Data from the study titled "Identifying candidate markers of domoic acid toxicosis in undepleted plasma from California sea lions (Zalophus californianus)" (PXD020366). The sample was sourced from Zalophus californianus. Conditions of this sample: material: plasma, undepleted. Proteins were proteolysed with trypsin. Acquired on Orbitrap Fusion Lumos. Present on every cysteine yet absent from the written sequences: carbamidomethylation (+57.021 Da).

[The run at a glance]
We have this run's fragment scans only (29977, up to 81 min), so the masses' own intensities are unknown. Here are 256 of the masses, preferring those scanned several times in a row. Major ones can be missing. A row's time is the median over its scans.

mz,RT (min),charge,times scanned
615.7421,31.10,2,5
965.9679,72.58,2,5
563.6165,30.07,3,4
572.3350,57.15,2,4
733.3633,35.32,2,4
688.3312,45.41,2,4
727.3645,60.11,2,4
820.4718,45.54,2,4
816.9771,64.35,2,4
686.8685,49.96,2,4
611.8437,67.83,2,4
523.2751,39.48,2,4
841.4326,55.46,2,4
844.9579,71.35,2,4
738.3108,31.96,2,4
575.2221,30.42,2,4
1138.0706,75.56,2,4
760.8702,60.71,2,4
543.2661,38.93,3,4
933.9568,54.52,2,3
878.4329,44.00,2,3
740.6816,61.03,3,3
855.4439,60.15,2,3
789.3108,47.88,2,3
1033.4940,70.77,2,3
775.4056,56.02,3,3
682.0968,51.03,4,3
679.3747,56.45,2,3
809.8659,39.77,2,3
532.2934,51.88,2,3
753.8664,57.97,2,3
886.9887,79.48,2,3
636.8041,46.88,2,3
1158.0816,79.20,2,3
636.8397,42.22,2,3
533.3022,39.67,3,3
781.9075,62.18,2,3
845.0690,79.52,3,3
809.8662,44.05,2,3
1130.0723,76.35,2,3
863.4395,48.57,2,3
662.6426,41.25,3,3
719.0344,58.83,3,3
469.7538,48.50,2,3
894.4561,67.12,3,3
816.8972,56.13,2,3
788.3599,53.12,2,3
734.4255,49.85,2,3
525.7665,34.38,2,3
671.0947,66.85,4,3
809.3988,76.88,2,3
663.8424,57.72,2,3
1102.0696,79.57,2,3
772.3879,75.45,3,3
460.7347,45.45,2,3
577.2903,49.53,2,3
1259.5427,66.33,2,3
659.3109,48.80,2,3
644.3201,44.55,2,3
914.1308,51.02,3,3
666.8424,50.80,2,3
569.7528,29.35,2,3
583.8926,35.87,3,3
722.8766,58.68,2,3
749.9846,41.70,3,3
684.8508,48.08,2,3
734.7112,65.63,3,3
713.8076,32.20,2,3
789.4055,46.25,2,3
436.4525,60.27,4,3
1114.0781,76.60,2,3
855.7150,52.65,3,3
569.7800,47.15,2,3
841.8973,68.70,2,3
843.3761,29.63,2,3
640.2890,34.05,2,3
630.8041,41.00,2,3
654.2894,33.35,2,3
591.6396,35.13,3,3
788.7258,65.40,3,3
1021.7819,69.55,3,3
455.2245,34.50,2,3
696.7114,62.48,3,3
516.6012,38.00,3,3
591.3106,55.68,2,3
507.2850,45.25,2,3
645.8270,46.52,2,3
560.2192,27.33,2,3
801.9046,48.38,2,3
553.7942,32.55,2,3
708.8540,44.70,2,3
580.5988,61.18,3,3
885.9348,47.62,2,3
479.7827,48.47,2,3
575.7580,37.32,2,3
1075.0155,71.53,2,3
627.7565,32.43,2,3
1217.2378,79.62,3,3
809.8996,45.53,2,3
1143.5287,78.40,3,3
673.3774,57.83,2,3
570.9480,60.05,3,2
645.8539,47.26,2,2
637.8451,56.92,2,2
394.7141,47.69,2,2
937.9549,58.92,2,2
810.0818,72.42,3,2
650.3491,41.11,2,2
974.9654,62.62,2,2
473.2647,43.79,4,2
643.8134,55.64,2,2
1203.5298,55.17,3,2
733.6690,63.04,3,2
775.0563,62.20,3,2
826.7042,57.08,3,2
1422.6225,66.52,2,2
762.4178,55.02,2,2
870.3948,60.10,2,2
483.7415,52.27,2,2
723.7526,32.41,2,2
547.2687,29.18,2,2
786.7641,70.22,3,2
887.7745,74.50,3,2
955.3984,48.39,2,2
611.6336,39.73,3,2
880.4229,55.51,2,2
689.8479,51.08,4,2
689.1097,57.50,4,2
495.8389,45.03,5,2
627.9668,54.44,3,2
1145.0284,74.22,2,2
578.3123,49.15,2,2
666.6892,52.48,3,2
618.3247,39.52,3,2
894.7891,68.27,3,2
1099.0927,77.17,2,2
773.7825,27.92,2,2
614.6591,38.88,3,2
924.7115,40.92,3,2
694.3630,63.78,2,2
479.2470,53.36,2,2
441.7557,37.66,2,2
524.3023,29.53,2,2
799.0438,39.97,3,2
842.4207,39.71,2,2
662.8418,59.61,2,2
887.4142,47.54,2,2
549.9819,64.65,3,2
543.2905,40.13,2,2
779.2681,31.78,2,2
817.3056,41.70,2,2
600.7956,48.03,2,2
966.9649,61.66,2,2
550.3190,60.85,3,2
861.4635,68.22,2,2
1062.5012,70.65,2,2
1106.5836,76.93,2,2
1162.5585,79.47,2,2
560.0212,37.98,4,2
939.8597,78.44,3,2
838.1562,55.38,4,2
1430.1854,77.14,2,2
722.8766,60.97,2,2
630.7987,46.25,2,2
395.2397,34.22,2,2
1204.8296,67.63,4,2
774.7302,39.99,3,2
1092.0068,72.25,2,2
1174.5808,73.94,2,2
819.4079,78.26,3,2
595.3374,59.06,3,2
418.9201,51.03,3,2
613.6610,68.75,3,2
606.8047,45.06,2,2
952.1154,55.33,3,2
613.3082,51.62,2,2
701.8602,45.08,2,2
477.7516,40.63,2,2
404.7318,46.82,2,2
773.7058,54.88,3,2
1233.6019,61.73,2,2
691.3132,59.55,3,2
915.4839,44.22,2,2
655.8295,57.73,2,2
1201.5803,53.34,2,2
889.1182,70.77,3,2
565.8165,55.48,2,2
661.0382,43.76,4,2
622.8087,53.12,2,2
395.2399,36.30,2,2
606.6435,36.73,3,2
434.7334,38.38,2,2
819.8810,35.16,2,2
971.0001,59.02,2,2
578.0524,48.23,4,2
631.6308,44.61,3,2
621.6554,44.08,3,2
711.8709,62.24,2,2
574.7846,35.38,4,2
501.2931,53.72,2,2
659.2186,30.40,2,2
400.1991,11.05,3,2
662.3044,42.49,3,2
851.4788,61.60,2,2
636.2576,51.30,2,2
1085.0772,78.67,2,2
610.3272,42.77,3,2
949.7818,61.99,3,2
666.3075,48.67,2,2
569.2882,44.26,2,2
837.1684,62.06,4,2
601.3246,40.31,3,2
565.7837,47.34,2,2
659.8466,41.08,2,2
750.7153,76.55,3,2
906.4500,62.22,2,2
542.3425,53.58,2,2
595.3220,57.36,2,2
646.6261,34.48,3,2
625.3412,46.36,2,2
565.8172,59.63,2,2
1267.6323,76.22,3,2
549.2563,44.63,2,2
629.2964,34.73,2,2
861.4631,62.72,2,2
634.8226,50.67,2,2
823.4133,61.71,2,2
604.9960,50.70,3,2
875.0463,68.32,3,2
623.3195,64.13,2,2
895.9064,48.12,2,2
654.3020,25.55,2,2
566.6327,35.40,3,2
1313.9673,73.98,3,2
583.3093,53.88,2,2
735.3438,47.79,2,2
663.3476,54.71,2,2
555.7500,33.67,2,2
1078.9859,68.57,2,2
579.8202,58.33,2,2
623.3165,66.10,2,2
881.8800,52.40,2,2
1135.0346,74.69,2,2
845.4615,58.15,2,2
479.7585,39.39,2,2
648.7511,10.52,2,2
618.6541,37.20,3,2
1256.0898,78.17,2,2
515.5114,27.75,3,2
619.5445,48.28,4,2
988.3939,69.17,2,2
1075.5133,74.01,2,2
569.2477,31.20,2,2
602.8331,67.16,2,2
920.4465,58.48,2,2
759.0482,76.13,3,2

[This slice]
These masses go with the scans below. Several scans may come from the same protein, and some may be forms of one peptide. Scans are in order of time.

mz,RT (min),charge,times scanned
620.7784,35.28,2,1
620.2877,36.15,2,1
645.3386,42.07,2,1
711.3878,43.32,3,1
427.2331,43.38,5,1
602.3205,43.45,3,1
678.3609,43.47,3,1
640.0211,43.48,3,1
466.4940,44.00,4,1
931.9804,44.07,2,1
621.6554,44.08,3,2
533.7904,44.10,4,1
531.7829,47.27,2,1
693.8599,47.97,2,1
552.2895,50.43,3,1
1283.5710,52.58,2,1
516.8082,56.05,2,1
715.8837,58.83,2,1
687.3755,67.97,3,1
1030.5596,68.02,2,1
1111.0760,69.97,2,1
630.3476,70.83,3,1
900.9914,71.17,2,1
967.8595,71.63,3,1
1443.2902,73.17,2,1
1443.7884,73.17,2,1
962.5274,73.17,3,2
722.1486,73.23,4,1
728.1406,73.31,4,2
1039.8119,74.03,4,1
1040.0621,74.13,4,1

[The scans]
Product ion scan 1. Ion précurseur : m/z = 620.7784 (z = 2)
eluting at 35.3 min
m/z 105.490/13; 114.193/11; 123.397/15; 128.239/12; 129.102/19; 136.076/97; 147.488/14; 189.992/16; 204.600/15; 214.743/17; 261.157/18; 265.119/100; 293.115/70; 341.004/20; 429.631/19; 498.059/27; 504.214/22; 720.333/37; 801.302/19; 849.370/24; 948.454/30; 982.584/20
Candidate: YEVEN[Deamidated]CLANK
Conf.: 0.75
Source protein: Alpha-2-macroglobulin (LOC113922167, A0A6J2D0A8), if the peptide is right
Interpreted peaks:
129.10 y1-H2O
136.08 Imm-Y
261.16 y2
265.12 a2
293.12 b2
720.33 y6
849.37 y7
948.45 y8

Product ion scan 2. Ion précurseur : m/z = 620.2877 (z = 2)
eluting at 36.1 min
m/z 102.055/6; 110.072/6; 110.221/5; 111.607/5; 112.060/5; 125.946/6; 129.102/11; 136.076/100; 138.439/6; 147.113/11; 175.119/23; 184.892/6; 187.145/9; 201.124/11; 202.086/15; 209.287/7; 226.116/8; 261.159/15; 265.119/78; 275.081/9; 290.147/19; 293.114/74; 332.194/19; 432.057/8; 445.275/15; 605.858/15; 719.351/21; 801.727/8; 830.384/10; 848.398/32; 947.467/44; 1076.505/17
Candidate: YEVENCLANK
Conf.: 0.99
Source protein: Alpha-2-macroglobulin (LOC113922167, A0A6J2D0A8)
Interpreted peaks:
102.06 Imm-E
129.10 y1-H2O
136.08 Imm-Y
147.11 y1
261.16 y2
265.12 a2
275.08 internal NC
293.11 b2
332.19 y3
445.28 y4
719.35 y6
830.38 y7-H2O
848.40 y7
947.47 y8
1076.51 y9

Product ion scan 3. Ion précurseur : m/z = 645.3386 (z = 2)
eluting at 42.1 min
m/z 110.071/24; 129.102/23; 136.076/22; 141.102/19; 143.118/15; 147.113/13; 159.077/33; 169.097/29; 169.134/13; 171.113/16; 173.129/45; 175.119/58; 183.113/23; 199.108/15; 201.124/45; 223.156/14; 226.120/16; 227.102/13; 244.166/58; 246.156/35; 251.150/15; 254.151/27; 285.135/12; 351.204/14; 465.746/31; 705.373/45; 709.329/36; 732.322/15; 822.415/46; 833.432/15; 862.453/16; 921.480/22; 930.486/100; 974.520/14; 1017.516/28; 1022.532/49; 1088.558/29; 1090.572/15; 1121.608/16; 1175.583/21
Candidate: ISASPQSLCAVR selected as M+1
Conf.: 0.99
Source protein: Alpha-2-macroglobulin (LOC113922167, A0A6J2D0A8)
Interpreted peaks:
143.12 internal AV-CO
159.08 internal SA
171.11 internal AV
173.13 a2
175.12 y1
183.11 b2-H2O
201.12 b2
226.12 internal PQ
244.17 a3
254.15 b3-H2O
465.75 y8++
705.37 y6
833.43 y7
930.49 y8
1017.52 y9
1088.56 y10
1175.58 y11

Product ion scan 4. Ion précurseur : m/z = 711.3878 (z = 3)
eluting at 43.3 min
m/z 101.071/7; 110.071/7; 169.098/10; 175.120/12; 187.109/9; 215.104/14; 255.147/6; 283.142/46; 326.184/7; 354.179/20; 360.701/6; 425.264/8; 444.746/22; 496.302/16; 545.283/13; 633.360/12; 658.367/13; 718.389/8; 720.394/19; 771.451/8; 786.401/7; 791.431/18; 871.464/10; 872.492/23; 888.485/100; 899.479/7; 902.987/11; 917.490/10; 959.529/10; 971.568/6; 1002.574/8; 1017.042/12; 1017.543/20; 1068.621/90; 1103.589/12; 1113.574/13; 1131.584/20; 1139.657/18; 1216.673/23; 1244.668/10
Candidate: VDLSFRPTQSLPASHAHLR
Conf.: 0.90
Source protein: Alpha-2-macroglobulin (LOC113922167, A0A6J2D0A8)
Interpreted peaks:
101.07 Imm-Q
110.07 Imm-H
169.10 internal PA
175.12 y1
187.11 a2
215.10 b2
360.70 y6++
425.26 y3
444.75 y8++
496.30 y4
633.36 y5
718.39 b6
720.39 y6
791.43 y7
871.46 y8-NH3
888.49 y8
902.99 y16++
959.53 y17++
1017.04 y18++
1017.54 y18++ M+1
1103.59 a10
1113.57 b10-H2O
1131.58 b10
1216.67 a11
1244.67 b11

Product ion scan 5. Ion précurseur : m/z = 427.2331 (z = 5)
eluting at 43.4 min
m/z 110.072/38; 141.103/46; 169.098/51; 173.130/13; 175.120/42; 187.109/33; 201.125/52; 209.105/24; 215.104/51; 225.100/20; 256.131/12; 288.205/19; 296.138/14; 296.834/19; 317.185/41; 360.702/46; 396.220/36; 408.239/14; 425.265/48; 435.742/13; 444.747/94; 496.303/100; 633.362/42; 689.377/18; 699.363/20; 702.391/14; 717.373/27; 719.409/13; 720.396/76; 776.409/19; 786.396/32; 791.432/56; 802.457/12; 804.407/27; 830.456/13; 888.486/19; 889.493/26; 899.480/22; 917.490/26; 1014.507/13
Same neutral mass as scan 4, at another charge and at about the same time. Shared peaks include scan 4's y3, y4, y5, y6, y6++, y7, y8 and y8++.
Candidate: VDLSFRPTQSLPASHAHLR
Conf.: 0.99
Source protein: Alpha-2-macroglobulin (LOC113922167, A0A6J2D0A8)
Interpreted peaks:
110.07 Imm-H
141.10 internal PA-CO
169.10 internal PA
173.13 internal LS-CO
175.12 y1
187.11 a2
201.13 internal LS
209.11 internal HA
215.10 b2
225.10 internal SH
256.13 internal PAS
288.21 y2
296.14 internal ASH
296.83 y8+++
317.19 y5++
360.70 y6++
396.22 y7++
408.24 y3-NH3
425.27 y3
435.74 y8-H2O++
444.75 y8++
496.30 y4
633.36 y5
702.39 y6-H2O
720.40 y6
791.43 y7
888.49 y8

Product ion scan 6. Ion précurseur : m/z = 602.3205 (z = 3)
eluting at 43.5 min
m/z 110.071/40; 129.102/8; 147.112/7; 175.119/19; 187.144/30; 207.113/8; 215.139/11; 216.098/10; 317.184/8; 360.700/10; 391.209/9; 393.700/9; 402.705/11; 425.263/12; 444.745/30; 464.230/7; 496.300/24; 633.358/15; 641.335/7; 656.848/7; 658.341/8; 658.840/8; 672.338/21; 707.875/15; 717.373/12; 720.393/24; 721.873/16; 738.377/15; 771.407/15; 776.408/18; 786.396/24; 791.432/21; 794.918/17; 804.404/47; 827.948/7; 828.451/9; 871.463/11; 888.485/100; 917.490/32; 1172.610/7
Relative to scan 5, this peptide measures about 327.19 Da lighter. The peaks in common include that scan's y4, y5, y5++, y6, y6++, y7, y8 and y8++.
Candidate: SFRPTQSLPASHAHLR
Conf.: 0.90
Source protein: Alpha-2-macroglobulin (LOC113922167, A0A6J2D0A8)
Interpreted peaks:
110.07 Imm-H
175.12 y1
207.11 a2
216.10 internal QS
317.18 y5++
360.70 y6++
391.21 b3
393.70 b7-H2O++
402.71 b7++
425.26 y3
444.75 y8++
464.23 internal PASHA
496.30 y4
633.36 y5
707.88 y13++
717.37 b6
720.39 y6
776.41 a7
786.40 b7-H2O
791.43 y7
804.40 b7
871.46 y8-NH3
888.49 y8
917.49 b8
1172.61 b11

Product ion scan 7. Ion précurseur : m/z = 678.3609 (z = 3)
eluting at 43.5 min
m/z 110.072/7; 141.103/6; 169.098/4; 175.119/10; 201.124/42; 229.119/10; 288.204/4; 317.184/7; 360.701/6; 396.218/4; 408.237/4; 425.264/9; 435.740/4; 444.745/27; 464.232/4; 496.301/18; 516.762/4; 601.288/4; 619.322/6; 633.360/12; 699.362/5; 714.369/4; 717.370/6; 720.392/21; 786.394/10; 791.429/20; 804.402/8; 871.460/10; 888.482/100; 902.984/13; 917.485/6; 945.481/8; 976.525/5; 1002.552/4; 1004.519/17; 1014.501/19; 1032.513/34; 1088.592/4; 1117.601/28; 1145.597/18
Compared with scan 5, the neutral mass is about 99.07 Da lighter. Recurring here: scan 5's y5, y5++, y6, y6++, y7, y7++, y8 and y8++.
Candidate: DLSFRPTQSLPASHAHLR
Conf.: 0.99
Source protein: Alpha-2-macroglobulin (LOC113922167, A0A6J2D0A8)
Interpreted peaks:
110.07 Imm-H
141.10 internal PA-CO
169.10 internal PA
175.12 y1
201.12 a2
229.12 b2
288.20 y2
317.18 y5++
360.70 y6++
396.22 y7++
408.24 y3-NH3
425.26 y3
435.74 y8-H2O++
444.75 y8++
496.30 y4
516.76 b9++
601.29 internal PASHAH
619.32 b5
633.36 y5
720.39 y6
791.43 y7
871.46 y8-NH3
888.48 y8
902.98 y16++
917.49 a8
945.48 b8
1004.52 a9
1014.50 b9-H2O
1032.51 b9
1088.59 y10
1117.60 a10
1145.60 b10

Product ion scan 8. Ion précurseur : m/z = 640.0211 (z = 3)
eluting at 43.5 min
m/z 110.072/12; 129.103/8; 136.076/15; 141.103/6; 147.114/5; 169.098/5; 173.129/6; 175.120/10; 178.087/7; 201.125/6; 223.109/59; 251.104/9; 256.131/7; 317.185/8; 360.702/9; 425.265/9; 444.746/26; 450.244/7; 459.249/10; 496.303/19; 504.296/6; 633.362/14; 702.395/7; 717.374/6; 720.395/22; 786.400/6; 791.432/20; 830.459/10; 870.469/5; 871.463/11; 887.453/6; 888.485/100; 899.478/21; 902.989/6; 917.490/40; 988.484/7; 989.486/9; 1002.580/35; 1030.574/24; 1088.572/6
Against scan 6, the neutral mass is about 113.10 Da heavier. Recurring here: scan 6's y4, y5, y5++, y6, y6++, y7, y8 and y8++. Moved by the same mass, divided by the ion's charge: that scan's b6 to 830.46 (b7 here), b7 to 917.49 (b8 here), b7++ to 459.25 (b8++ here), b8 to 1030.57 (b9 here).
Candidate: LSFRPTQSLPASHAHLR
Conf.: 0.99
Source protein: Alpha-2-macroglobulin (LOC113922167, A0A6J2D0A8)
Interpreted peaks:
110.07 Imm-H
141.10 internal PA-CO
169.10 internal PA
173.13 a2
175.12 y1
201.13 b2
256.13 internal PAS
317.19 y5++
360.70 y6++
425.27 y3
444.75 y8++
450.24 b8-H2O++
459.25 b8++
496.30 y4
504.30 b4
633.36 y5
702.40 b6
720.40 y6
791.43 y7
830.46 b7
870.47 y8-H2O
871.46 y8-NH3
888.49 y8
899.48 b8-H2O
902.99 y16++
917.49 b8
1002.58 a9
1030.57 b9

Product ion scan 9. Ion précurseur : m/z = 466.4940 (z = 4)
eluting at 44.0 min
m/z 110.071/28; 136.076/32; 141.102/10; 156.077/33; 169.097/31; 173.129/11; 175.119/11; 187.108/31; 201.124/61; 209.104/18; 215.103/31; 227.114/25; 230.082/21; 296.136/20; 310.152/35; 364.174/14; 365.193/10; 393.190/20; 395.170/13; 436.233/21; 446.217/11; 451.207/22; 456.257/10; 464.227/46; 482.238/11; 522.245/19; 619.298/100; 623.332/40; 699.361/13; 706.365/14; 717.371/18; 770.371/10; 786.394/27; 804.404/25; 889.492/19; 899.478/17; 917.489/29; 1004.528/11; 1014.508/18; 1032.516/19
Relative to scan 5, the neutral mass is about 269.18 Da lighter. The peaks in common include scan 5's b2. Moved by the same mass: scan 5's y4 to 227.11 (y2 here), y5 to 364.17 (y3 here), y6 to 451.21 (y4 here), y7 to 522.25 (y5 here), y8 to 619.30 (y6 here).
Candidate: VDLSFRPTQSLPASHAH
Conf.: 0.90
Source protein: Alpha-2-macroglobulin (LOC113922167, A0A6J2D0A8)
Interpreted peaks:
110.07 Imm-H
156.08 y1
187.11 a2
209.10 y2-H2O
215.10 b2
227.11 y2
296.14 internal ASH
310.15 y6++
364.17 y3
393.19 internal PASH
451.21 y4
464.23 internal PASHA
522.25 y5
619.30 y6
899.48 b8-NH3

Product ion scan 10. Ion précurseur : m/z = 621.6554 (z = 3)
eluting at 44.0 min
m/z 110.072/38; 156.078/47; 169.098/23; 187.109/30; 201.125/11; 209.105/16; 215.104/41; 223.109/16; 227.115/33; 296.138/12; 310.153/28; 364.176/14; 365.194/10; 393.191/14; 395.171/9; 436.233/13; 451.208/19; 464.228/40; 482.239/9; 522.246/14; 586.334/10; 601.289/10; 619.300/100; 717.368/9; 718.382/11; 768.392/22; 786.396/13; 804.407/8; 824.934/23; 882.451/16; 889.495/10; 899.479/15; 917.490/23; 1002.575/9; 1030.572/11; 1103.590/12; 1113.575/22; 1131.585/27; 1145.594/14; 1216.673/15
The same neutral mass as scan 9, in a different charge state and at about the same time. Shared peaks include scan 9's b2, y1, y2, y3, y4, y5, y6 and y6++.
Candidate: VDLSFRPTQSLPASHAH
Conf.: 0.99
Source protein: Alpha-2-macroglobulin (LOC113922167, A0A6J2D0A8)
Interpreted peaks:
110.07 Imm-H
156.08 y1
169.10 internal PA
187.11 a2
201.13 internal LS
209.11 y2-H2O
215.10 b2
227.12 y2
296.14 internal ASH
310.15 y6++
364.18 y3
393.19 internal PASH
451.21 y4
464.23 internal PASHA
522.25 y5
601.29 y6-H2O
619.30 y6
768.39 y14++
824.93 y15++
882.45 y16++
1103.59 a10
1113.58 b10-H2O
1131.59 b10

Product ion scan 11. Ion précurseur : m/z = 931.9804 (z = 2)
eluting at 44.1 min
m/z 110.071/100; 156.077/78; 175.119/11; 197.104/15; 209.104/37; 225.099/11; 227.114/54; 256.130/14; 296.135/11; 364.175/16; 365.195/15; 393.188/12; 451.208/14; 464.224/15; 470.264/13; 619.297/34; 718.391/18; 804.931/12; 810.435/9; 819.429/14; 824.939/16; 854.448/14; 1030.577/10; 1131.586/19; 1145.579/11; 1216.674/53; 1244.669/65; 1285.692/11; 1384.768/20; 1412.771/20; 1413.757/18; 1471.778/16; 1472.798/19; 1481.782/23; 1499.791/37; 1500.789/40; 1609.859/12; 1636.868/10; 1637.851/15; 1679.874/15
The same neutral mass as scan 9, in a different charge state and at about the same time. Shared peaks include scan 9's y1, y2, y3, y4 and y6.
Candidate: VDLSFRPTQSLPASHAH
Conf.: 0.99
Source protein: Alpha-2-macroglobulin (LOC113922167, A0A6J2D0A8)
Interpreted peaks:
110.07 Imm-H
156.08 y1
197.10 internal SH-CO
209.10 y2-H2O
225.10 internal SH
227.11 y2
256.13 internal PAS
296.14 internal ASH
364.18 y3
393.19 internal PASH
451.21 y4
464.22 internal PASHA
619.30 y6
718.39 b6
824.94 y15++
854.45 b16++
1131.59 b10
1145.58 y11
1216.67 a11
1244.67 b11
1384.77 a13
1412.77 b13
1481.78 b14-H2O
1499.79 b14
1500.79 b14 M+1
1636.87 b15

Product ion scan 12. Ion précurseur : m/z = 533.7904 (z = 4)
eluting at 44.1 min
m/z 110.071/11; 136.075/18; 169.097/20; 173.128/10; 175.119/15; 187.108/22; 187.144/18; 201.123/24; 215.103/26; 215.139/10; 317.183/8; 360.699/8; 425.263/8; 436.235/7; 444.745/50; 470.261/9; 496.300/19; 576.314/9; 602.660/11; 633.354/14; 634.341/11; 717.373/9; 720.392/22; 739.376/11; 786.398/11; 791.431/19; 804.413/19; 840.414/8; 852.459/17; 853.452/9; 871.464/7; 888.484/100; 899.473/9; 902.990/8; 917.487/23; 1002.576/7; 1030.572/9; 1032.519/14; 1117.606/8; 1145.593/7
Same neutral mass as scan 5, at another charge. Shared peaks include scan 5's y4, y5, y5++, y6, y6++, y7, y8 and y8++.
Candidate: VDLSFRPTQSLPASHAHLR
Conf.: 0.99
Source protein: Alpha-2-macroglobulin (LOC113922167, A0A6J2D0A8)
Interpreted peaks:
110.07 Imm-H
169.10 internal PA
173.13 internal LS-CO
175.12 y1
187.11 a2
201.12 internal LS
215.10 b2
317.18 y5++
360.70 y6++
425.26 y3
436.24 y8-NH3++
444.75 y8++
496.30 y4
633.35 y5
720.39 y6
791.43 y7
871.46 y8-NH3
888.48 y8
899.47 b8-NH3
902.99 y16++

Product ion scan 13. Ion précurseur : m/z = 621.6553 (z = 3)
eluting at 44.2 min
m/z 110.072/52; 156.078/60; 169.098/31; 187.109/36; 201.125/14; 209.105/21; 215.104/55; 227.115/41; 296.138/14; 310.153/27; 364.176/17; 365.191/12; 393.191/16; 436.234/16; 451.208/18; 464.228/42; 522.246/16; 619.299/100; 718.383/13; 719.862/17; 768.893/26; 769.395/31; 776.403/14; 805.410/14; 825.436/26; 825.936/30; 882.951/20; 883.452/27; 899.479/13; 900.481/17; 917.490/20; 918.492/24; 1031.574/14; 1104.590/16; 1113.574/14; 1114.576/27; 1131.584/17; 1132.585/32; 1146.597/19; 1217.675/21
The same precursor as scan 10 and at about the same time. The peaks in common include that scan's b10, y1, y2, y3, y4, y5, y6 and y6++.
Candidate: VDLSFRPTQSLPASHAH
Conf.: 0.99
Source protein: Alpha-2-macroglobulin (LOC113922167, A0A6J2D0A8)
Interpreted peaks:
110.07 Imm-H
156.08 y1
169.10 internal PA
187.11 a2
201.13 internal LS
209.11 y2-H2O
215.10 b2
227.12 y2
296.14 internal ASH
310.15 y6++
364.18 y3
393.19 internal PASH
451.21 y4
464.23 internal PASHA
522.25 y5
619.30 y6
1113.57 b10-H2O
1131.58 b10

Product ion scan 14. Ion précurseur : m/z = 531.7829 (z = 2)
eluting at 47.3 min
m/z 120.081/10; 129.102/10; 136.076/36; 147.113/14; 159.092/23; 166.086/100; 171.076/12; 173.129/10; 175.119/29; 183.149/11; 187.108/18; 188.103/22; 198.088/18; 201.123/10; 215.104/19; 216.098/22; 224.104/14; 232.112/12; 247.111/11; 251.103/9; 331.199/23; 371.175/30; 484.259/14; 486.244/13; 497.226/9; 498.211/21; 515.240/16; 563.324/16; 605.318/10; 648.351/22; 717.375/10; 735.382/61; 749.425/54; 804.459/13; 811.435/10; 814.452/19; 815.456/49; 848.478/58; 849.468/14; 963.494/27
Candidate: VDLSFRPTQ
Conf.: 0.98
Source protein: Alpha-2-macroglobulin (LOC113922167, A0A6J2D0A8)
Interpreted peaks:
120.08 Imm-F
187.11 a2
215.10 b2
484.26 y4-NH3
648.35 y5
717.38 y6-H2O
735.38 y6
963.49 y8

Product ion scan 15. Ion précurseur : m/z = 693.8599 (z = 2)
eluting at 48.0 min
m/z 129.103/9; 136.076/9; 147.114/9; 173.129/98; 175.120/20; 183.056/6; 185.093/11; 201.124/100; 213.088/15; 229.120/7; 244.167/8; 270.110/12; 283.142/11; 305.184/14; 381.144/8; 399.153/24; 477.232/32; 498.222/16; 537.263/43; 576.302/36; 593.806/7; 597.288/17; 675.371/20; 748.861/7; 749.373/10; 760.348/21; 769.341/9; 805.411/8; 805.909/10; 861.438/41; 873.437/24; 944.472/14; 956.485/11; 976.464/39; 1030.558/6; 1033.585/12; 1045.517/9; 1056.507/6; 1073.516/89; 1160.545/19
Candidate: SILPDGEVVGDSAK
Conf.: 0.99
Source protein: Alpha-2-macroglobulin (LOC113922167, A0A6J2D0A8)
Interpreted peaks:
129.10 y1-H2O
147.11 y1
173.13 a2
185.09 internal PD-CO
201.12 b2
213.09 internal PD
229.12 internal EV
270.11 internal PDG
305.18 y3
399.15 internal PDGE
477.23 y5
498.22 internal PDGEV
537.26 y11++
576.30 y6
593.81 y12++
597.29 internal PDGEVV
675.37 y7
861.44 y9
976.46 y10
1073.52 y11

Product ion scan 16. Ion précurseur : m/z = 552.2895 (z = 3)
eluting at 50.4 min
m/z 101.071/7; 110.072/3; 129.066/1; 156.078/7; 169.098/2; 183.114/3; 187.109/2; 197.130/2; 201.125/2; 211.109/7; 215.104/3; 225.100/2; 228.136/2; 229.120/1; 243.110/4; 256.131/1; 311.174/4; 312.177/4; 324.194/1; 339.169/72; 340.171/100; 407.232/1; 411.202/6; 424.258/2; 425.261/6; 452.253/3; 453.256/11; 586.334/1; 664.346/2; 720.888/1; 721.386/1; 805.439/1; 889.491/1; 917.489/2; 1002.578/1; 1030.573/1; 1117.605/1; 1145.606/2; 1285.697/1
Compared with scan 13, the neutral mass is about 208.10 Da lighter. Recurring here: scan 13's b2 and y1. Shifted by that mass: scan 13's y4 to 243.11 (y2 here), y6 to 411.20 (y4 here).
Candidate: VDLSFRPTQSLPASH
Conf.: 0.90
Source protein: Alpha-2-macroglobulin (LOC113922167, A0A6J2D0A8)
Interpreted peaks:
101.07 Imm-Q
110.07 Imm-H
156.08 y1
187.11 a2
215.10 b2
225.10 y2-H2O
243.11 y2
411.20 y4
664.35 y12++
720.89 y13++
721.39 y13++ M+1

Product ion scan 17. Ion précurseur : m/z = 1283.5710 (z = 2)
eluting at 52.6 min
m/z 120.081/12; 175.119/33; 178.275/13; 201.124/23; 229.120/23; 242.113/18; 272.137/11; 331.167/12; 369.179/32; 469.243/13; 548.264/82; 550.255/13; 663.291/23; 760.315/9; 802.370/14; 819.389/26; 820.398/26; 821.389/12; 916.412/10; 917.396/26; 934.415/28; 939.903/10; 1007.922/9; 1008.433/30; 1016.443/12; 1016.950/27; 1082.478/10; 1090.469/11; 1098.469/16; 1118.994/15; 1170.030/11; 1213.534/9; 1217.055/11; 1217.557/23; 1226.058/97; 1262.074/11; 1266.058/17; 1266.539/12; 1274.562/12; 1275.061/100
Candidate: DLTGFPGSLNQQEEDDRDCVNR selected as M+1
Conf.: 0.40
Lower-ranked matches: DLTGFPGSLNQQ[Deamidated]EEDDRDCVNR, probability 0.15; DLTGFPGSLNQ[Deamidated]QEEDDRDCVNR, probability 0.15; DLTGFPGSLN[Deamidated]QQEEDDRDCVNR, probability 0.15
A deamidated peptide is hard to tell from a heavier isotope of the unmodified one.
Source protein: Alpha-2-macroglobulin (LOC113922167, A0A6J2D0A8)
Interpreted peaks, taking the likeliest candidate:
120.08 Imm-F
175.12 y1
201.12 a2
229.12 b2
242.11 internal PGS
272.14 y2-NH3
369.18 b4-H2O
469.24 internal PGSLN
548.26 y4
663.29 y5
802.37 y6-NH3
819.39 y6
820.40 y6 M+1
916.41 y7-H2O
917.40 y7-NH3
934.42 y7
1007.92 y17-NH3++
1016.44 y17++
1016.95 y17++ M+1
1217.06 y21-NH3++
1217.56 y21-NH3++ M+1
1274.56 parent-NH3++
1275.06 parent-NH3++ M+1

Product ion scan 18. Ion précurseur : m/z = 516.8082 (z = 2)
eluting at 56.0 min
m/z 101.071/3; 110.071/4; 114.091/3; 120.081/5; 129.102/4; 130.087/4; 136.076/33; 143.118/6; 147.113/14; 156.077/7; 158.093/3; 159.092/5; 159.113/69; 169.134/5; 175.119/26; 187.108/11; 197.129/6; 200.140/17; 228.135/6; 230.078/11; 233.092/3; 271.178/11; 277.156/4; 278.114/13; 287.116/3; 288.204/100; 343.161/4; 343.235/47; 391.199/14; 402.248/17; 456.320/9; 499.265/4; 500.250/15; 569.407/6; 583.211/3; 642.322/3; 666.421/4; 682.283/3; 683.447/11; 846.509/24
Candidate: SVYNLLPVK
Conf.: 0.99
Source protein: Alpha-2-macroglobulin (LOC113922167, A0A6J2D0A8)
Interpreted peaks:
129.10 y1-H2O
130.09 y1-NH3
136.08 Imm-Y
147.11 y1
159.11 a2
169.13 internal PV-CO
187.11 b2
197.13 internal PV
200.14 internal NL-CO
228.14 internal NL
278.11 internal YN
343.24 y3
391.20 internal YNL
456.32 y4
569.41 y5
666.42 y6-NH3
683.45 y6
846.51 y7

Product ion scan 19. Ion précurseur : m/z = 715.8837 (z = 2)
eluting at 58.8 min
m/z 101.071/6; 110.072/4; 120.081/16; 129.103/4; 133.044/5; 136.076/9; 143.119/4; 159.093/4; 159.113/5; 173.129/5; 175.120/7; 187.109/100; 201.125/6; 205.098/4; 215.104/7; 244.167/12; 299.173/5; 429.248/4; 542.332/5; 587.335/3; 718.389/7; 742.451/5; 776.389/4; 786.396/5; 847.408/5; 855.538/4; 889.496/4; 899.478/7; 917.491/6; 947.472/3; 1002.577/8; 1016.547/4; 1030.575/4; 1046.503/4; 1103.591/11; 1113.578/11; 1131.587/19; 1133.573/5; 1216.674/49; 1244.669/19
Against scan 13, this peptide measures about 432.19 Da lighter. Shared peaks include that scan's b2 and b10. Shifted by that mass: scan 13's y6 to 187.11 (y2 here).
Candidate: VDLSFRPTQSLPA
Conf.: 0.99
Source protein: Alpha-2-macroglobulin (LOC113922167, A0A6J2D0A8)
Interpreted peaks:
101.07 Imm-Q
120.08 Imm-F
173.13 internal LS-CO
187.11 y2
201.13 internal LS
215.10 b2
718.39 b6
1103.59 y10
1113.58 b10-H2O
1131.59 b10
1216.67 y11
1244.67 b11

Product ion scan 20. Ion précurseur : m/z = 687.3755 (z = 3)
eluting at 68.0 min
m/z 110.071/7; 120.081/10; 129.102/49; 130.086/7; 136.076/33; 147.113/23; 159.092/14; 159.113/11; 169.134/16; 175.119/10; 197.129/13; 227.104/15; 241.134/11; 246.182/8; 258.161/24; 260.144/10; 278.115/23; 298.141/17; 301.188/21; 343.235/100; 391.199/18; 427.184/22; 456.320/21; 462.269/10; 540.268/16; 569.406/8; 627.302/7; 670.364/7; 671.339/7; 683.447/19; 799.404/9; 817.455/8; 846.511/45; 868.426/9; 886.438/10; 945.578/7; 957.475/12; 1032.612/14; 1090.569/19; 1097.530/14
Compared with scan 18, this peptide measures about 1027.50 Da heavier. Shared peaks include that scan's y1, y3, y4, y5, y6 and y7.
Candidate: MKPEAELSAASVYNLLPVK
Conf.: 0.99
Source protein: Alpha-2-macroglobulin (LOC113922167, A0A6J2D0A8)
Interpreted peaks:
129.10 y1-H2O
130.09 y1-NH3
136.08 Imm-Y
147.11 y1
169.13 internal PV-CO
197.13 internal PV
227.10 internal PE
246.18 y2
260.14 b2
278.12 internal YN
298.14 internal PEA
343.24 y3
391.20 b7-H2O++
427.18 internal PEAE
456.32 y4
540.27 internal PEAEL
569.41 y5
627.30 internal PEAELS
683.45 y6
799.40 b7
846.51 y7
868.43 b8-H2O
886.44 b8
945.58 y8
957.48 b9
1032.61 y9
1097.53 b11-H2O

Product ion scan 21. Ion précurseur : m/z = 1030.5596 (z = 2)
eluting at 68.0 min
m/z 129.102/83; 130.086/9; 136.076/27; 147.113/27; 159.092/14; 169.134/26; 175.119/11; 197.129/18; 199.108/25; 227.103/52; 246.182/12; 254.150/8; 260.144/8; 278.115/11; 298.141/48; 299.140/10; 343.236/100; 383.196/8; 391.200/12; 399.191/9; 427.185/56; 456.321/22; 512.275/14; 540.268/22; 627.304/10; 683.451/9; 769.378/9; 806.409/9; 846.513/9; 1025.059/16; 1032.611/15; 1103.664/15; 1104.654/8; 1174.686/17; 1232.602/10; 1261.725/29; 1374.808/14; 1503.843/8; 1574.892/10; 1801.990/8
The same neutral mass as scan 20, in a different charge state and at about the same time. Recurring here: that scan's b2, y1, y2, y3, y4, y6, y7 and y9.
Candidate: MKPEAELSAASVYNLLPVK
Conf.: 0.99
Source protein: Alpha-2-macroglobulin (LOC113922167, A0A6J2D0A8)
Interpreted peaks:
129.10 y1-H2O
130.09 y1-NH3
136.08 Imm-Y
147.11 y1
169.13 internal PV-CO
197.13 internal PV
199.11 internal PE-CO
227.10 internal PE
246.18 y2
260.14 b2
278.12 internal YN
298.14 internal PEA
343.24 y3
391.20 internal YNL
427.19 internal PEAE
456.32 y4
540.27 internal PEAEL
627.30 internal PEAELS
683.45 y6
846.51 y7
1032.61 y9
1103.66 y10
1174.69 y11
1261.73 y12
1374.81 y13
1503.84 y14
1574.89 y15

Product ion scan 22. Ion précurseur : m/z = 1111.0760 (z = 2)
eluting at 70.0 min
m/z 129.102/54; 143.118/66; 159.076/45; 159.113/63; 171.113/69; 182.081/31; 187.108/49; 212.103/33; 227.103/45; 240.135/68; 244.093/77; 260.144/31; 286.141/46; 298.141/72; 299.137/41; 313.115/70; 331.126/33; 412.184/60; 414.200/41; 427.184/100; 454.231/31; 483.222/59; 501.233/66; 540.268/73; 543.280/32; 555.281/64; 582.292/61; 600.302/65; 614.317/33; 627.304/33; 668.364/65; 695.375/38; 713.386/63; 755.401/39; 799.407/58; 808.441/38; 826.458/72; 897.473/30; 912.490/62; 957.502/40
Candidate: AVDQSVLLMKPEAELSAASVY
Conf.: 0.90
Source protein: Alpha-2-macroglobulin (LOC113922167, A0A6J2D0A8)
Interpreted peaks:
143.12 a2
171.11 b2
182.08 y1
286.14 b3
298.14 internal PEA
313.12 internal DQS-H2O
331.13 internal DQS
414.20 b4
427.18 internal PEAE
483.22 b5-H2O
501.23 b5
540.27 internal PEAEL
582.29 b6-H2O
600.30 b6
627.30 internal PEAELS
695.38 b7-H2O
713.39 b7
957.50 b9

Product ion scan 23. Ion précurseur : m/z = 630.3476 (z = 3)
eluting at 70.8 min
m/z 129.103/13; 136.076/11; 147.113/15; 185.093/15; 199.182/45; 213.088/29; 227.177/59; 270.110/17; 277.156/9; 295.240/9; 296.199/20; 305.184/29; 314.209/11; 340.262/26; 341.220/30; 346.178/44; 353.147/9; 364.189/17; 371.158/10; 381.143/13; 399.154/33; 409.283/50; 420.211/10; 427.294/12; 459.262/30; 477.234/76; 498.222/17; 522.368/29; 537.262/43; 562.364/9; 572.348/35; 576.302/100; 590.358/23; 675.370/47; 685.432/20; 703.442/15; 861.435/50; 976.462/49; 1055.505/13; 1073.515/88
Against scan 15, this peptide measures about 502.32 Da heavier. Shared peaks include that scan's y3, y5, y6, y7, y9, y10, y11 and y11++. Moved by the same mass: that scan's b2 to 703.44 (b6 here).
Candidate: LLIYSILPDGEVVGDSAK
Conf.: 0.98
Source protein: Alpha-2-macroglobulin (LOC113922167, A0A6J2D0A8)
Interpreted peaks:
129.10 y1-H2O
136.08 Imm-Y
147.11 y1
185.09 internal PD-CO
199.18 a2
213.09 internal PD
227.18 b2
270.11 internal PDG
277.16 internal IY
296.20 internal SIL-H2O
305.18 y3
314.21 internal SIL
340.26 b3
346.18 internal IYS-H2O
364.19 internal IYS
399.15 internal PDGE
420.21 y4
477.23 y5
498.22 internal PDGEV
537.26 y11++
562.36 a5
572.35 b5-H2O
576.30 y6
590.36 b5
675.37 y7
685.43 b6-H2O
703.44 b6
861.44 y9
976.46 y10
1055.51 y11-H2O
1073.52 y11

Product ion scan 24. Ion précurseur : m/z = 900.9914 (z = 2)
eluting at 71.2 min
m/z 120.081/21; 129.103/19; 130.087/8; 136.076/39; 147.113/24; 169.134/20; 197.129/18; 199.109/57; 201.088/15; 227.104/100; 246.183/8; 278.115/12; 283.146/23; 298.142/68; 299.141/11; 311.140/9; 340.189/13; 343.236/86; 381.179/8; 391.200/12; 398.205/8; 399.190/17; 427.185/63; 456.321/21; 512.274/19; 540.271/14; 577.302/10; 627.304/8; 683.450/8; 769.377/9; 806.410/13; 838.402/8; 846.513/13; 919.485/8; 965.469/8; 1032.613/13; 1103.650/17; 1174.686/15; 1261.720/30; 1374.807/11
Relative to scan 21, the neutral mass is about 259.14 Da lighter. The peaks in common include that scan's y4, y6, y7, y9, y10, y11, y12 and y13.
Candidate: PEAELSAASVYNLLPVK
Conf.: 0.99
Source protein: Alpha-2-macroglobulin (LOC113922167, A0A6J2D0A8)
Interpreted peaks:
129.10 y1-H2O
130.09 y1-NH3
136.08 Imm-Y
147.11 y1
169.13 internal PV-CO
197.13 internal PV
199.11 a2
201.09 internal EA
227.10 b2
246.18 y2
278.12 internal YN
298.14 b3
343.24 y3
391.20 internal YNL
399.19 a4
427.19 b4
456.32 y4
512.27 a5
540.27 b5
627.30 b6
683.45 y6
769.38 b8
838.40 b9-H2O
846.51 y7
1032.61 y9
1103.65 y10
1174.69 y11
1261.72 y12
1374.81 y13

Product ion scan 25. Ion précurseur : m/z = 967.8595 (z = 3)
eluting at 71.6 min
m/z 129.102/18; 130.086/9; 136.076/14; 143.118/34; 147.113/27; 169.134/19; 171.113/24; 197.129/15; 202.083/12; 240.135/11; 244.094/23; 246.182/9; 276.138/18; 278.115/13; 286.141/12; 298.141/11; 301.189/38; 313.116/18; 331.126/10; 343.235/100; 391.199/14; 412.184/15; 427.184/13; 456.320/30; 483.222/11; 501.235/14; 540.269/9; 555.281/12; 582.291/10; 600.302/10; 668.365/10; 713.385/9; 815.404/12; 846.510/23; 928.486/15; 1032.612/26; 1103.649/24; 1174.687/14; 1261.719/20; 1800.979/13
Relative to scan 22, this peptide measures about 680.42 Da heavier. Shared peaks include that scan's b2, b3, b5, b6 and b7.
Candidate: AVDQSVLLM[Oxidation]KPEAELSAASVYNLLPVK
Conf.: 0.99
Source protein: Alpha-2-macroglobulin (LOC113922167, A0A6J2D0A8)
Interpreted peaks:
129.10 y1-H2O
130.09 y1-NH3
136.08 Imm-Y
143.12 a2
147.11 y1
169.13 internal PV-CO
171.11 b2
197.13 internal PV
244.09 internal DQ
246.18 y2
276.14 internal M[Oxidation]K
278.12 internal YN
286.14 b3
298.14 internal PEA
313.12 internal DQS-H2O
331.13 internal DQS
343.24 y3
391.20 internal YNL
427.18 internal PEAE
456.32 y4
483.22 b5-H2O
501.24 b5
540.27 internal PEAEL
582.29 b6-H2O
600.30 b6
713.39 b7
846.51 y7
1032.61 y9
1103.65 y10
1174.69 y11
1261.72 y12
1800.98 y17

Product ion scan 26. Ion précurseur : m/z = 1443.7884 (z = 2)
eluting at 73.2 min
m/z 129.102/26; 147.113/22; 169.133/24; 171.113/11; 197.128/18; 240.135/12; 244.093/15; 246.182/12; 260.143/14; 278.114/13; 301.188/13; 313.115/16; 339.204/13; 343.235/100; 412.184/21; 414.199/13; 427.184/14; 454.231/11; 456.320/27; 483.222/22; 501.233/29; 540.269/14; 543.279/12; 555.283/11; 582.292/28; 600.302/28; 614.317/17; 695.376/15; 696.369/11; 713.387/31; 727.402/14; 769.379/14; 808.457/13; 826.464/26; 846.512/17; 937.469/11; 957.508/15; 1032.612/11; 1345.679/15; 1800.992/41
Candidate: AVDQSVLLMKPEAELSAASVYNLLPVK selected as M+1
Conf.: 0.99
Source protein: Alpha-2-macroglobulin (LOC113922167, A0A6J2D0A8)
Interpreted peaks:
129.10 y1-H2O
147.11 y1
169.13 internal PV-CO
171.11 b2
197.13 internal PV
244.09 internal DQ
246.18 y2
260.14 internal MK
278.11 internal YN
343.24 y3
414.20 b4
427.18 internal PEAE
456.32 y4
483.22 b5-H2O
501.23 b5
540.27 internal PEAEL
582.29 b6-H2O
600.30 b6
695.38 b7-H2O
696.37 b7-NH3
713.39 b7
808.46 b8-H2O
826.46 b8
846.51 y7
957.51 b9
1032.61 y9
1800.99 y17

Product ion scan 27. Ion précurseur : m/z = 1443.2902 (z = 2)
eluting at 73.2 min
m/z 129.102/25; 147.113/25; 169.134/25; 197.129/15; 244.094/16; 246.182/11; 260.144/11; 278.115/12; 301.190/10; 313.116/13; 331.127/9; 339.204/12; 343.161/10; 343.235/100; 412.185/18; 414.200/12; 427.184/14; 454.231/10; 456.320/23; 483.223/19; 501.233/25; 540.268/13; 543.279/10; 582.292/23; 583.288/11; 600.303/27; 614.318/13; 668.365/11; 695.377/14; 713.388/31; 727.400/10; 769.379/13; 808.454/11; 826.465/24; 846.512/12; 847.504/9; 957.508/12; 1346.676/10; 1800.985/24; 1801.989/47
Relative to scan 25, the neutral mass is about 15.99 Da lighter. Recurring here: scan 25's b6, b7, y1, y2, y3, y4, y7 and y17.
Candidate: AVDQSVLLMKPEAELSAASVYNLLPVK
Conf.: 0.90
Source protein: Alpha-2-macroglobulin (LOC113922167, A0A6J2D0A8)
Interpreted peaks:
129.10 y1-H2O
147.11 y1
169.13 internal PV-CO
197.13 internal PV
244.09 internal DQ
246.18 y2
260.14 internal MK
278.12 internal YN
313.12 internal DQS-H2O
331.13 internal DQS
343.16 internal VDQ
343.24 y3
414.20 b4
427.18 internal PEAE
456.32 y4
483.22 b5-H2O
501.23 b5
540.27 internal PEAEL
582.29 b6-H2O
600.30 b6
695.38 b7-H2O
713.39 b7
808.45 b8-H2O
826.47 b8
846.51 y7
957.51 b9
1800.99 y17
1801.99 y17 M+1

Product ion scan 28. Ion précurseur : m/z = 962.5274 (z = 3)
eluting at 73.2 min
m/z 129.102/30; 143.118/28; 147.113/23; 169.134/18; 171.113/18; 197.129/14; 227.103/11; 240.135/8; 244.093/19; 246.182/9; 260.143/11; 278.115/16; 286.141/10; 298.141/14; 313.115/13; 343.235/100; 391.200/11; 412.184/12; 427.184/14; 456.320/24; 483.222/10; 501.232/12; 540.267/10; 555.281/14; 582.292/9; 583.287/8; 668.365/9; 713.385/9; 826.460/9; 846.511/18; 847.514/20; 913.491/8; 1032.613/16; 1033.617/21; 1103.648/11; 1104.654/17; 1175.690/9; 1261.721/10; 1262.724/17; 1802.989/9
Same neutral mass as scan 27, at another charge and at about the same time. Shared peaks include scan 27's b5, b7, y1, y2, y3, y4 and y7.
Candidate: AVDQSVLLMKPEAELSAASVYNLLPVK
Conf.: 0.99
Source protein: Alpha-2-macroglobulin (LOC113922167, A0A6J2D0A8)
Interpreted peaks:
129.10 y1-H2O
143.12 a2
147.11 y1
169.13 internal PV-CO
171.11 b2
197.13 internal PV
227.10 internal PE
244.09 internal DQ
246.18 y2
260.14 internal MK
278.12 internal YN
286.14 b3
298.14 internal PEA
343.24 y3
391.20 internal YNL
427.18 internal PEAE
456.32 y4
483.22 b5-H2O
501.23 b5
540.27 internal PEAEL
582.29 b6-H2O
713.39 b7
846.51 y7
1032.61 y9
1103.65 y10
1261.72 y12

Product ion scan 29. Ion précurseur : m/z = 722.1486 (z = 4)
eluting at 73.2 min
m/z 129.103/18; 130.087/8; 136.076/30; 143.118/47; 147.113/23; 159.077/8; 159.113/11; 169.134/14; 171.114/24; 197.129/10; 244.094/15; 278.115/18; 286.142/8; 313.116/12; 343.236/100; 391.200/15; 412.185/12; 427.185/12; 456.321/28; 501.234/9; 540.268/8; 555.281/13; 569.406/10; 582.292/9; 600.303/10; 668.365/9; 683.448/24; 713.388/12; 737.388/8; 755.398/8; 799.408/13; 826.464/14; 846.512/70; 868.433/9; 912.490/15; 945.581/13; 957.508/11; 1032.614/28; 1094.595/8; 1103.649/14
The same neutral mass as scan 27, in a different charge state and at about the same time. Recurring here: scan 27's b6, b7, b8, b9, y1, y3, y4 and y7.
Candidate: AVDQSVLLMKPEAELSAASVYNLLPVK
Conf.: 0.99
Source protein: Alpha-2-macroglobulin (LOC113922167, A0A6J2D0A8)
Interpreted peaks:
129.10 y1-H2O
130.09 y1-NH3
136.08 Imm-Y
143.12 a2
147.11 y1
159.08 internal SA
169.13 internal PV-CO
171.11 b2
197.13 internal PV
244.09 internal DQ
278.12 internal YN
286.14 b3
343.24 y3
391.20 internal YNL
427.19 internal PEAE
456.32 y4
501.23 b5
540.27 internal PEAEL
569.41 y5
582.29 b6-H2O
600.30 b6
683.45 y6
713.39 b7
826.46 b8
846.51 y7
945.58 y8
957.51 b9
1032.61 y9
1103.65 y10

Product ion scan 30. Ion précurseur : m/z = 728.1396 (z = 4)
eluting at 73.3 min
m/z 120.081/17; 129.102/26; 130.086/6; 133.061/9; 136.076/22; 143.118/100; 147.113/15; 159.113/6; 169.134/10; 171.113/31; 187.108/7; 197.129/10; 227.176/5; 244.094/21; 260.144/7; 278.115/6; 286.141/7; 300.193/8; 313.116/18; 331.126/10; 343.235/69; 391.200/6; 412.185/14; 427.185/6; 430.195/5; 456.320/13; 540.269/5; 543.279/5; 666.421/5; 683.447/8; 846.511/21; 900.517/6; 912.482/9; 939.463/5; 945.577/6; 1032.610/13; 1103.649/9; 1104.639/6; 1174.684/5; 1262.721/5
Candidate: AVDQSVLLMKPEAELSAASVYNLLPVK with an aluminium ion in place of three protons (+23.958 Da) (unlocalised)
Conf.: 0.40
Source protein: Alpha-2-macroglobulin (LOC113922167, A0A6J2D0A8), if the peptide is right
Interpreted peaks:
129.10 y1-H2O
130.09 y1-NH3
136.08 Imm-Y
143.12 a2
147.11 y1
159.11 internal SV-CO
169.13 internal PV-CO
171.11 b2
187.11 internal SV
197.13 internal PV
227.18 internal LL
244.09 internal DQ
260.14 internal MK
278.12 internal YN
286.14 b3
300.19 internal SVL
313.12 internal DQS-H2O
331.13 internal DQS
343.24 y3
391.20 internal YNL
430.20 internal VDQS
456.32 y4
666.42 y6-NH3
683.45 y6
846.51 y7
939.46 b18++
945.58 y8
1032.61 y9
1103.65 y10
1174.68 y11

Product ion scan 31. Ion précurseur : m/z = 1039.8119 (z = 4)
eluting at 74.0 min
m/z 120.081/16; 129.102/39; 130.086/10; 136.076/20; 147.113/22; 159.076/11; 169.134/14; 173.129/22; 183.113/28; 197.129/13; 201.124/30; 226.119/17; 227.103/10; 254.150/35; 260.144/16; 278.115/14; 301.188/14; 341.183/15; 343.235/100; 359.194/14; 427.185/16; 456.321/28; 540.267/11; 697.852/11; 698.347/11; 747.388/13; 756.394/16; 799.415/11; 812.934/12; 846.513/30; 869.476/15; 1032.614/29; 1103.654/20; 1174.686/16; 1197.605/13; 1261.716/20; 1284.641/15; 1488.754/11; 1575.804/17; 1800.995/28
Candidate: ISASPQSLCAVRAVDQSVLLMKPEAELSAASVYNLLPVK selected as M+1
Conf.: 0.90
Source protein: Alpha-2-macroglobulin (LOC113922167, A0A6J2D0A8)
Interpreted peaks:
129.10 y1-H2O
130.09 y1-NH3
136.08 Imm-Y
147.11 y1
159.08 internal SA
169.13 internal PV-CO
173.13 a2
183.11 b2-H2O
197.13 internal PV
201.12 b2
226.12 internal PQ
227.10 internal PE
254.15 b3-H2O
260.14 internal MK
278.12 internal YN
341.18 b4-H2O
343.24 y3
359.19 b4
427.19 internal PEAE
456.32 y4
540.27 internal PEAEL
846.51 y7
1032.61 y9
1103.65 y10
1174.69 y11
1261.72 y12
1801.00 y17

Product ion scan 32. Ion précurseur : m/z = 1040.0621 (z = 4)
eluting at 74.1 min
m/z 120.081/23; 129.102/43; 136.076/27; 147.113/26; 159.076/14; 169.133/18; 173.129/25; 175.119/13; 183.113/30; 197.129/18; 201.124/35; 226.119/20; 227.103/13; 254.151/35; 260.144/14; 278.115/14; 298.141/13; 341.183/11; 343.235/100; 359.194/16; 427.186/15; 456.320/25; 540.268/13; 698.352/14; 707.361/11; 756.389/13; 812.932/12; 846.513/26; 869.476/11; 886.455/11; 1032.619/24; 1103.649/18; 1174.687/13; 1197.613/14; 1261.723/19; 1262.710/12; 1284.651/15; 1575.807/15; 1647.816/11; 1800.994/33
Candidate: ISASPQSLCAVRAVDQSVLLMKPEAELSAASVYNLLPVK selected as M+2
Conf.: 0.85
Source protein: Alpha-2-macroglobulin (LOC113922167, A0A6J2D0A8)
Interpreted peaks:
129.10 y1-H2O
136.08 Imm-Y
147.11 y1
159.08 internal SA
169.13 internal PV-CO
173.13 a2
183.11 b2-H2O
197.13 internal PV
201.12 b2
226.12 internal PQ
227.10 internal PE
254.15 b3-H2O
260.14 internal MK
278.12 internal YN
298.14 internal PEA
341.18 b4-H2O
343.24 y3
359.19 b4
427.19 internal PEAE
456.32 y4
540.27 internal PEAEL
846.51 y7
1032.62 y9
1103.65 y10
1174.69 y11
1261.72 y12
1800.99 y17

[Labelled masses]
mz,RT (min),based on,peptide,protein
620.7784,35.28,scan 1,YEVEN[Deamidated]CLANK (uncertain),"Alpha-2-macroglobulin (A0A6J2D0A8), if the peptide is right"
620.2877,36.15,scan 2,YEVENCLANK,Alpha-2-macroglobulin (A0A6J2D0A8)
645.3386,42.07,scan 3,ISASPQSLCAVR selected as M+1,Alpha-2-macroglobulin (A0A6J2D0A8)
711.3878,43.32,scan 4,VDLSFRPTQSLPASHAHLR,Alpha-2-macroglobulin (A0A6J2D0A8)
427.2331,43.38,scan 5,VDLSFRPTQSLPASHAHLR,Alpha-2-macroglobulin (A0A6J2D0A8)
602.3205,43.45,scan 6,SFRPTQSLPASHAHLR,Alpha-2-macroglobulin (A0A6J2D0A8)
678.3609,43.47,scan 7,DLSFRPTQSLPASHAHLR,Alpha-2-macroglobulin (A0A6J2D0A8)
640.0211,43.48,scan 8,LSFRPTQSLPASHAHLR,Alpha-2-macroglobulin (A0A6J2D0A8)
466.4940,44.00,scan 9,VDLSFRPTQSLPASHAH,Alpha-2-macroglobulin (A0A6J2D0A8)
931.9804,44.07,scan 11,VDLSFRPTQSLPASHAH,Alpha-2-macroglobulin (A0A6J2D0A8)
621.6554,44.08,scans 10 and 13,VDLSFRPTQSLPASHAH,Alpha-2-macroglobulin (A0A6J2D0A8)
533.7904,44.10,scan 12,VDLSFRPTQSLPASHAHLR,Alpha-2-macroglobulin (A0A6J2D0A8)
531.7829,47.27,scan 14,VDLSFRPTQ,Alpha-2-macroglobulin (A0A6J2D0A8)
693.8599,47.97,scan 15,SILPDGEVVGDSAK,Alpha-2-macroglobulin (A0A6J2D0A8)
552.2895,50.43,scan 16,VDLSFRPTQSLPASH,Alpha-2-macroglobulin (A0A6J2D0A8)
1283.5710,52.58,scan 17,DLTGFPGSLNQQEEDDRDCVNR selected as M+1 (uncertain),Alpha-2-macroglobulin (A0A6J2D0A8)
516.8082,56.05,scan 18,SVYNLLPVK,Alpha-2-macroglobulin (A0A6J2D0A8)
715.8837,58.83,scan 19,VDLSFRPTQSLPA,Alpha-2-macroglobulin (A0A6J2D0A8)
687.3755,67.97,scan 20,MKPEAELSAASVYNLLPVK,Alpha-2-macroglobulin (A0A6J2D0A8)
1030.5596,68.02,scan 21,MKPEAELSAASVYNLLPVK,Alpha-2-macroglobulin (A0A6J2D0A8)
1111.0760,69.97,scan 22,AVDQSVLLMKPEAELSAASVY,Alpha-2-macroglobulin (A0A6J2D0A8)
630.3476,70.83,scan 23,LLIYSILPDGEVVGDSAK,Alpha-2-macroglobulin (A0A6J2D0A8)
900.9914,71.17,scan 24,PEAELSAASVYNLLPVK,Alpha-2-macroglobulin (A0A6J2D0A8)
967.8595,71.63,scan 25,AVDQSVLLM[Oxidation]KPEAELSAASVYNLLPVK,Alpha-2-macroglobulin (A0A6J2D0A8)
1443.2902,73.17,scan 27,AVDQSVLLMKPEAELSAASVYNLLPVK,Alpha-2-macroglobulin (A0A6J2D0A8)
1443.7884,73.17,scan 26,AVDQSVLLMKPEAELSAASVYNLLPVK selected as M+1,Alpha-2-macroglobulin (A0A6J2D0A8)
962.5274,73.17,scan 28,AVDQSVLLMKPEAELSAASVYNLLPVK,Alpha-2-macroglobulin (A0A6J2D0A8)
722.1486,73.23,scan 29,AVDQSVLLMKPEAELSAASVYNLLPVK,Alpha-2-macroglobulin (A0A6J2D0A8)
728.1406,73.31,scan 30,AVDQSVLLMKPEAELSAASVYNLLPVK with an aluminium ion in place of three protons (+23.958 Da); the site is not settled (only a guess),"Alpha-2-macroglobulin (A0A6J2D0A8), if the peptide is right"
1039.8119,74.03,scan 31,ISASPQSLCAVRAVDQSVLLMKPEAELSAASVYNLLPVK selected as M+1,Alpha-2-macroglobulin (A0A6J2D0A8)
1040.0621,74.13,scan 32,ISASPQSLCAVRAVDQSVLLMKPEAELSAASVYNLLPVK selected as M+2,Alpha-2-macroglobulin (A0A6J2D0A8)

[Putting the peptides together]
- Scans 2, 3, 4, 5, 6, 7, 8, 9, 10, 11, 12, 13, 14, 15, 16, 17, 18, 19, 20, 21, 22, 23, 24, 25, 26, 27, 28, 29, 31 and 32: 19 peptides of Alpha-2-macroglobulin (LOC113922167, A0A6J2D0A8). These scans cover residues 540-647 of its 1480 residues. Scans 1 and 30 may belong here too.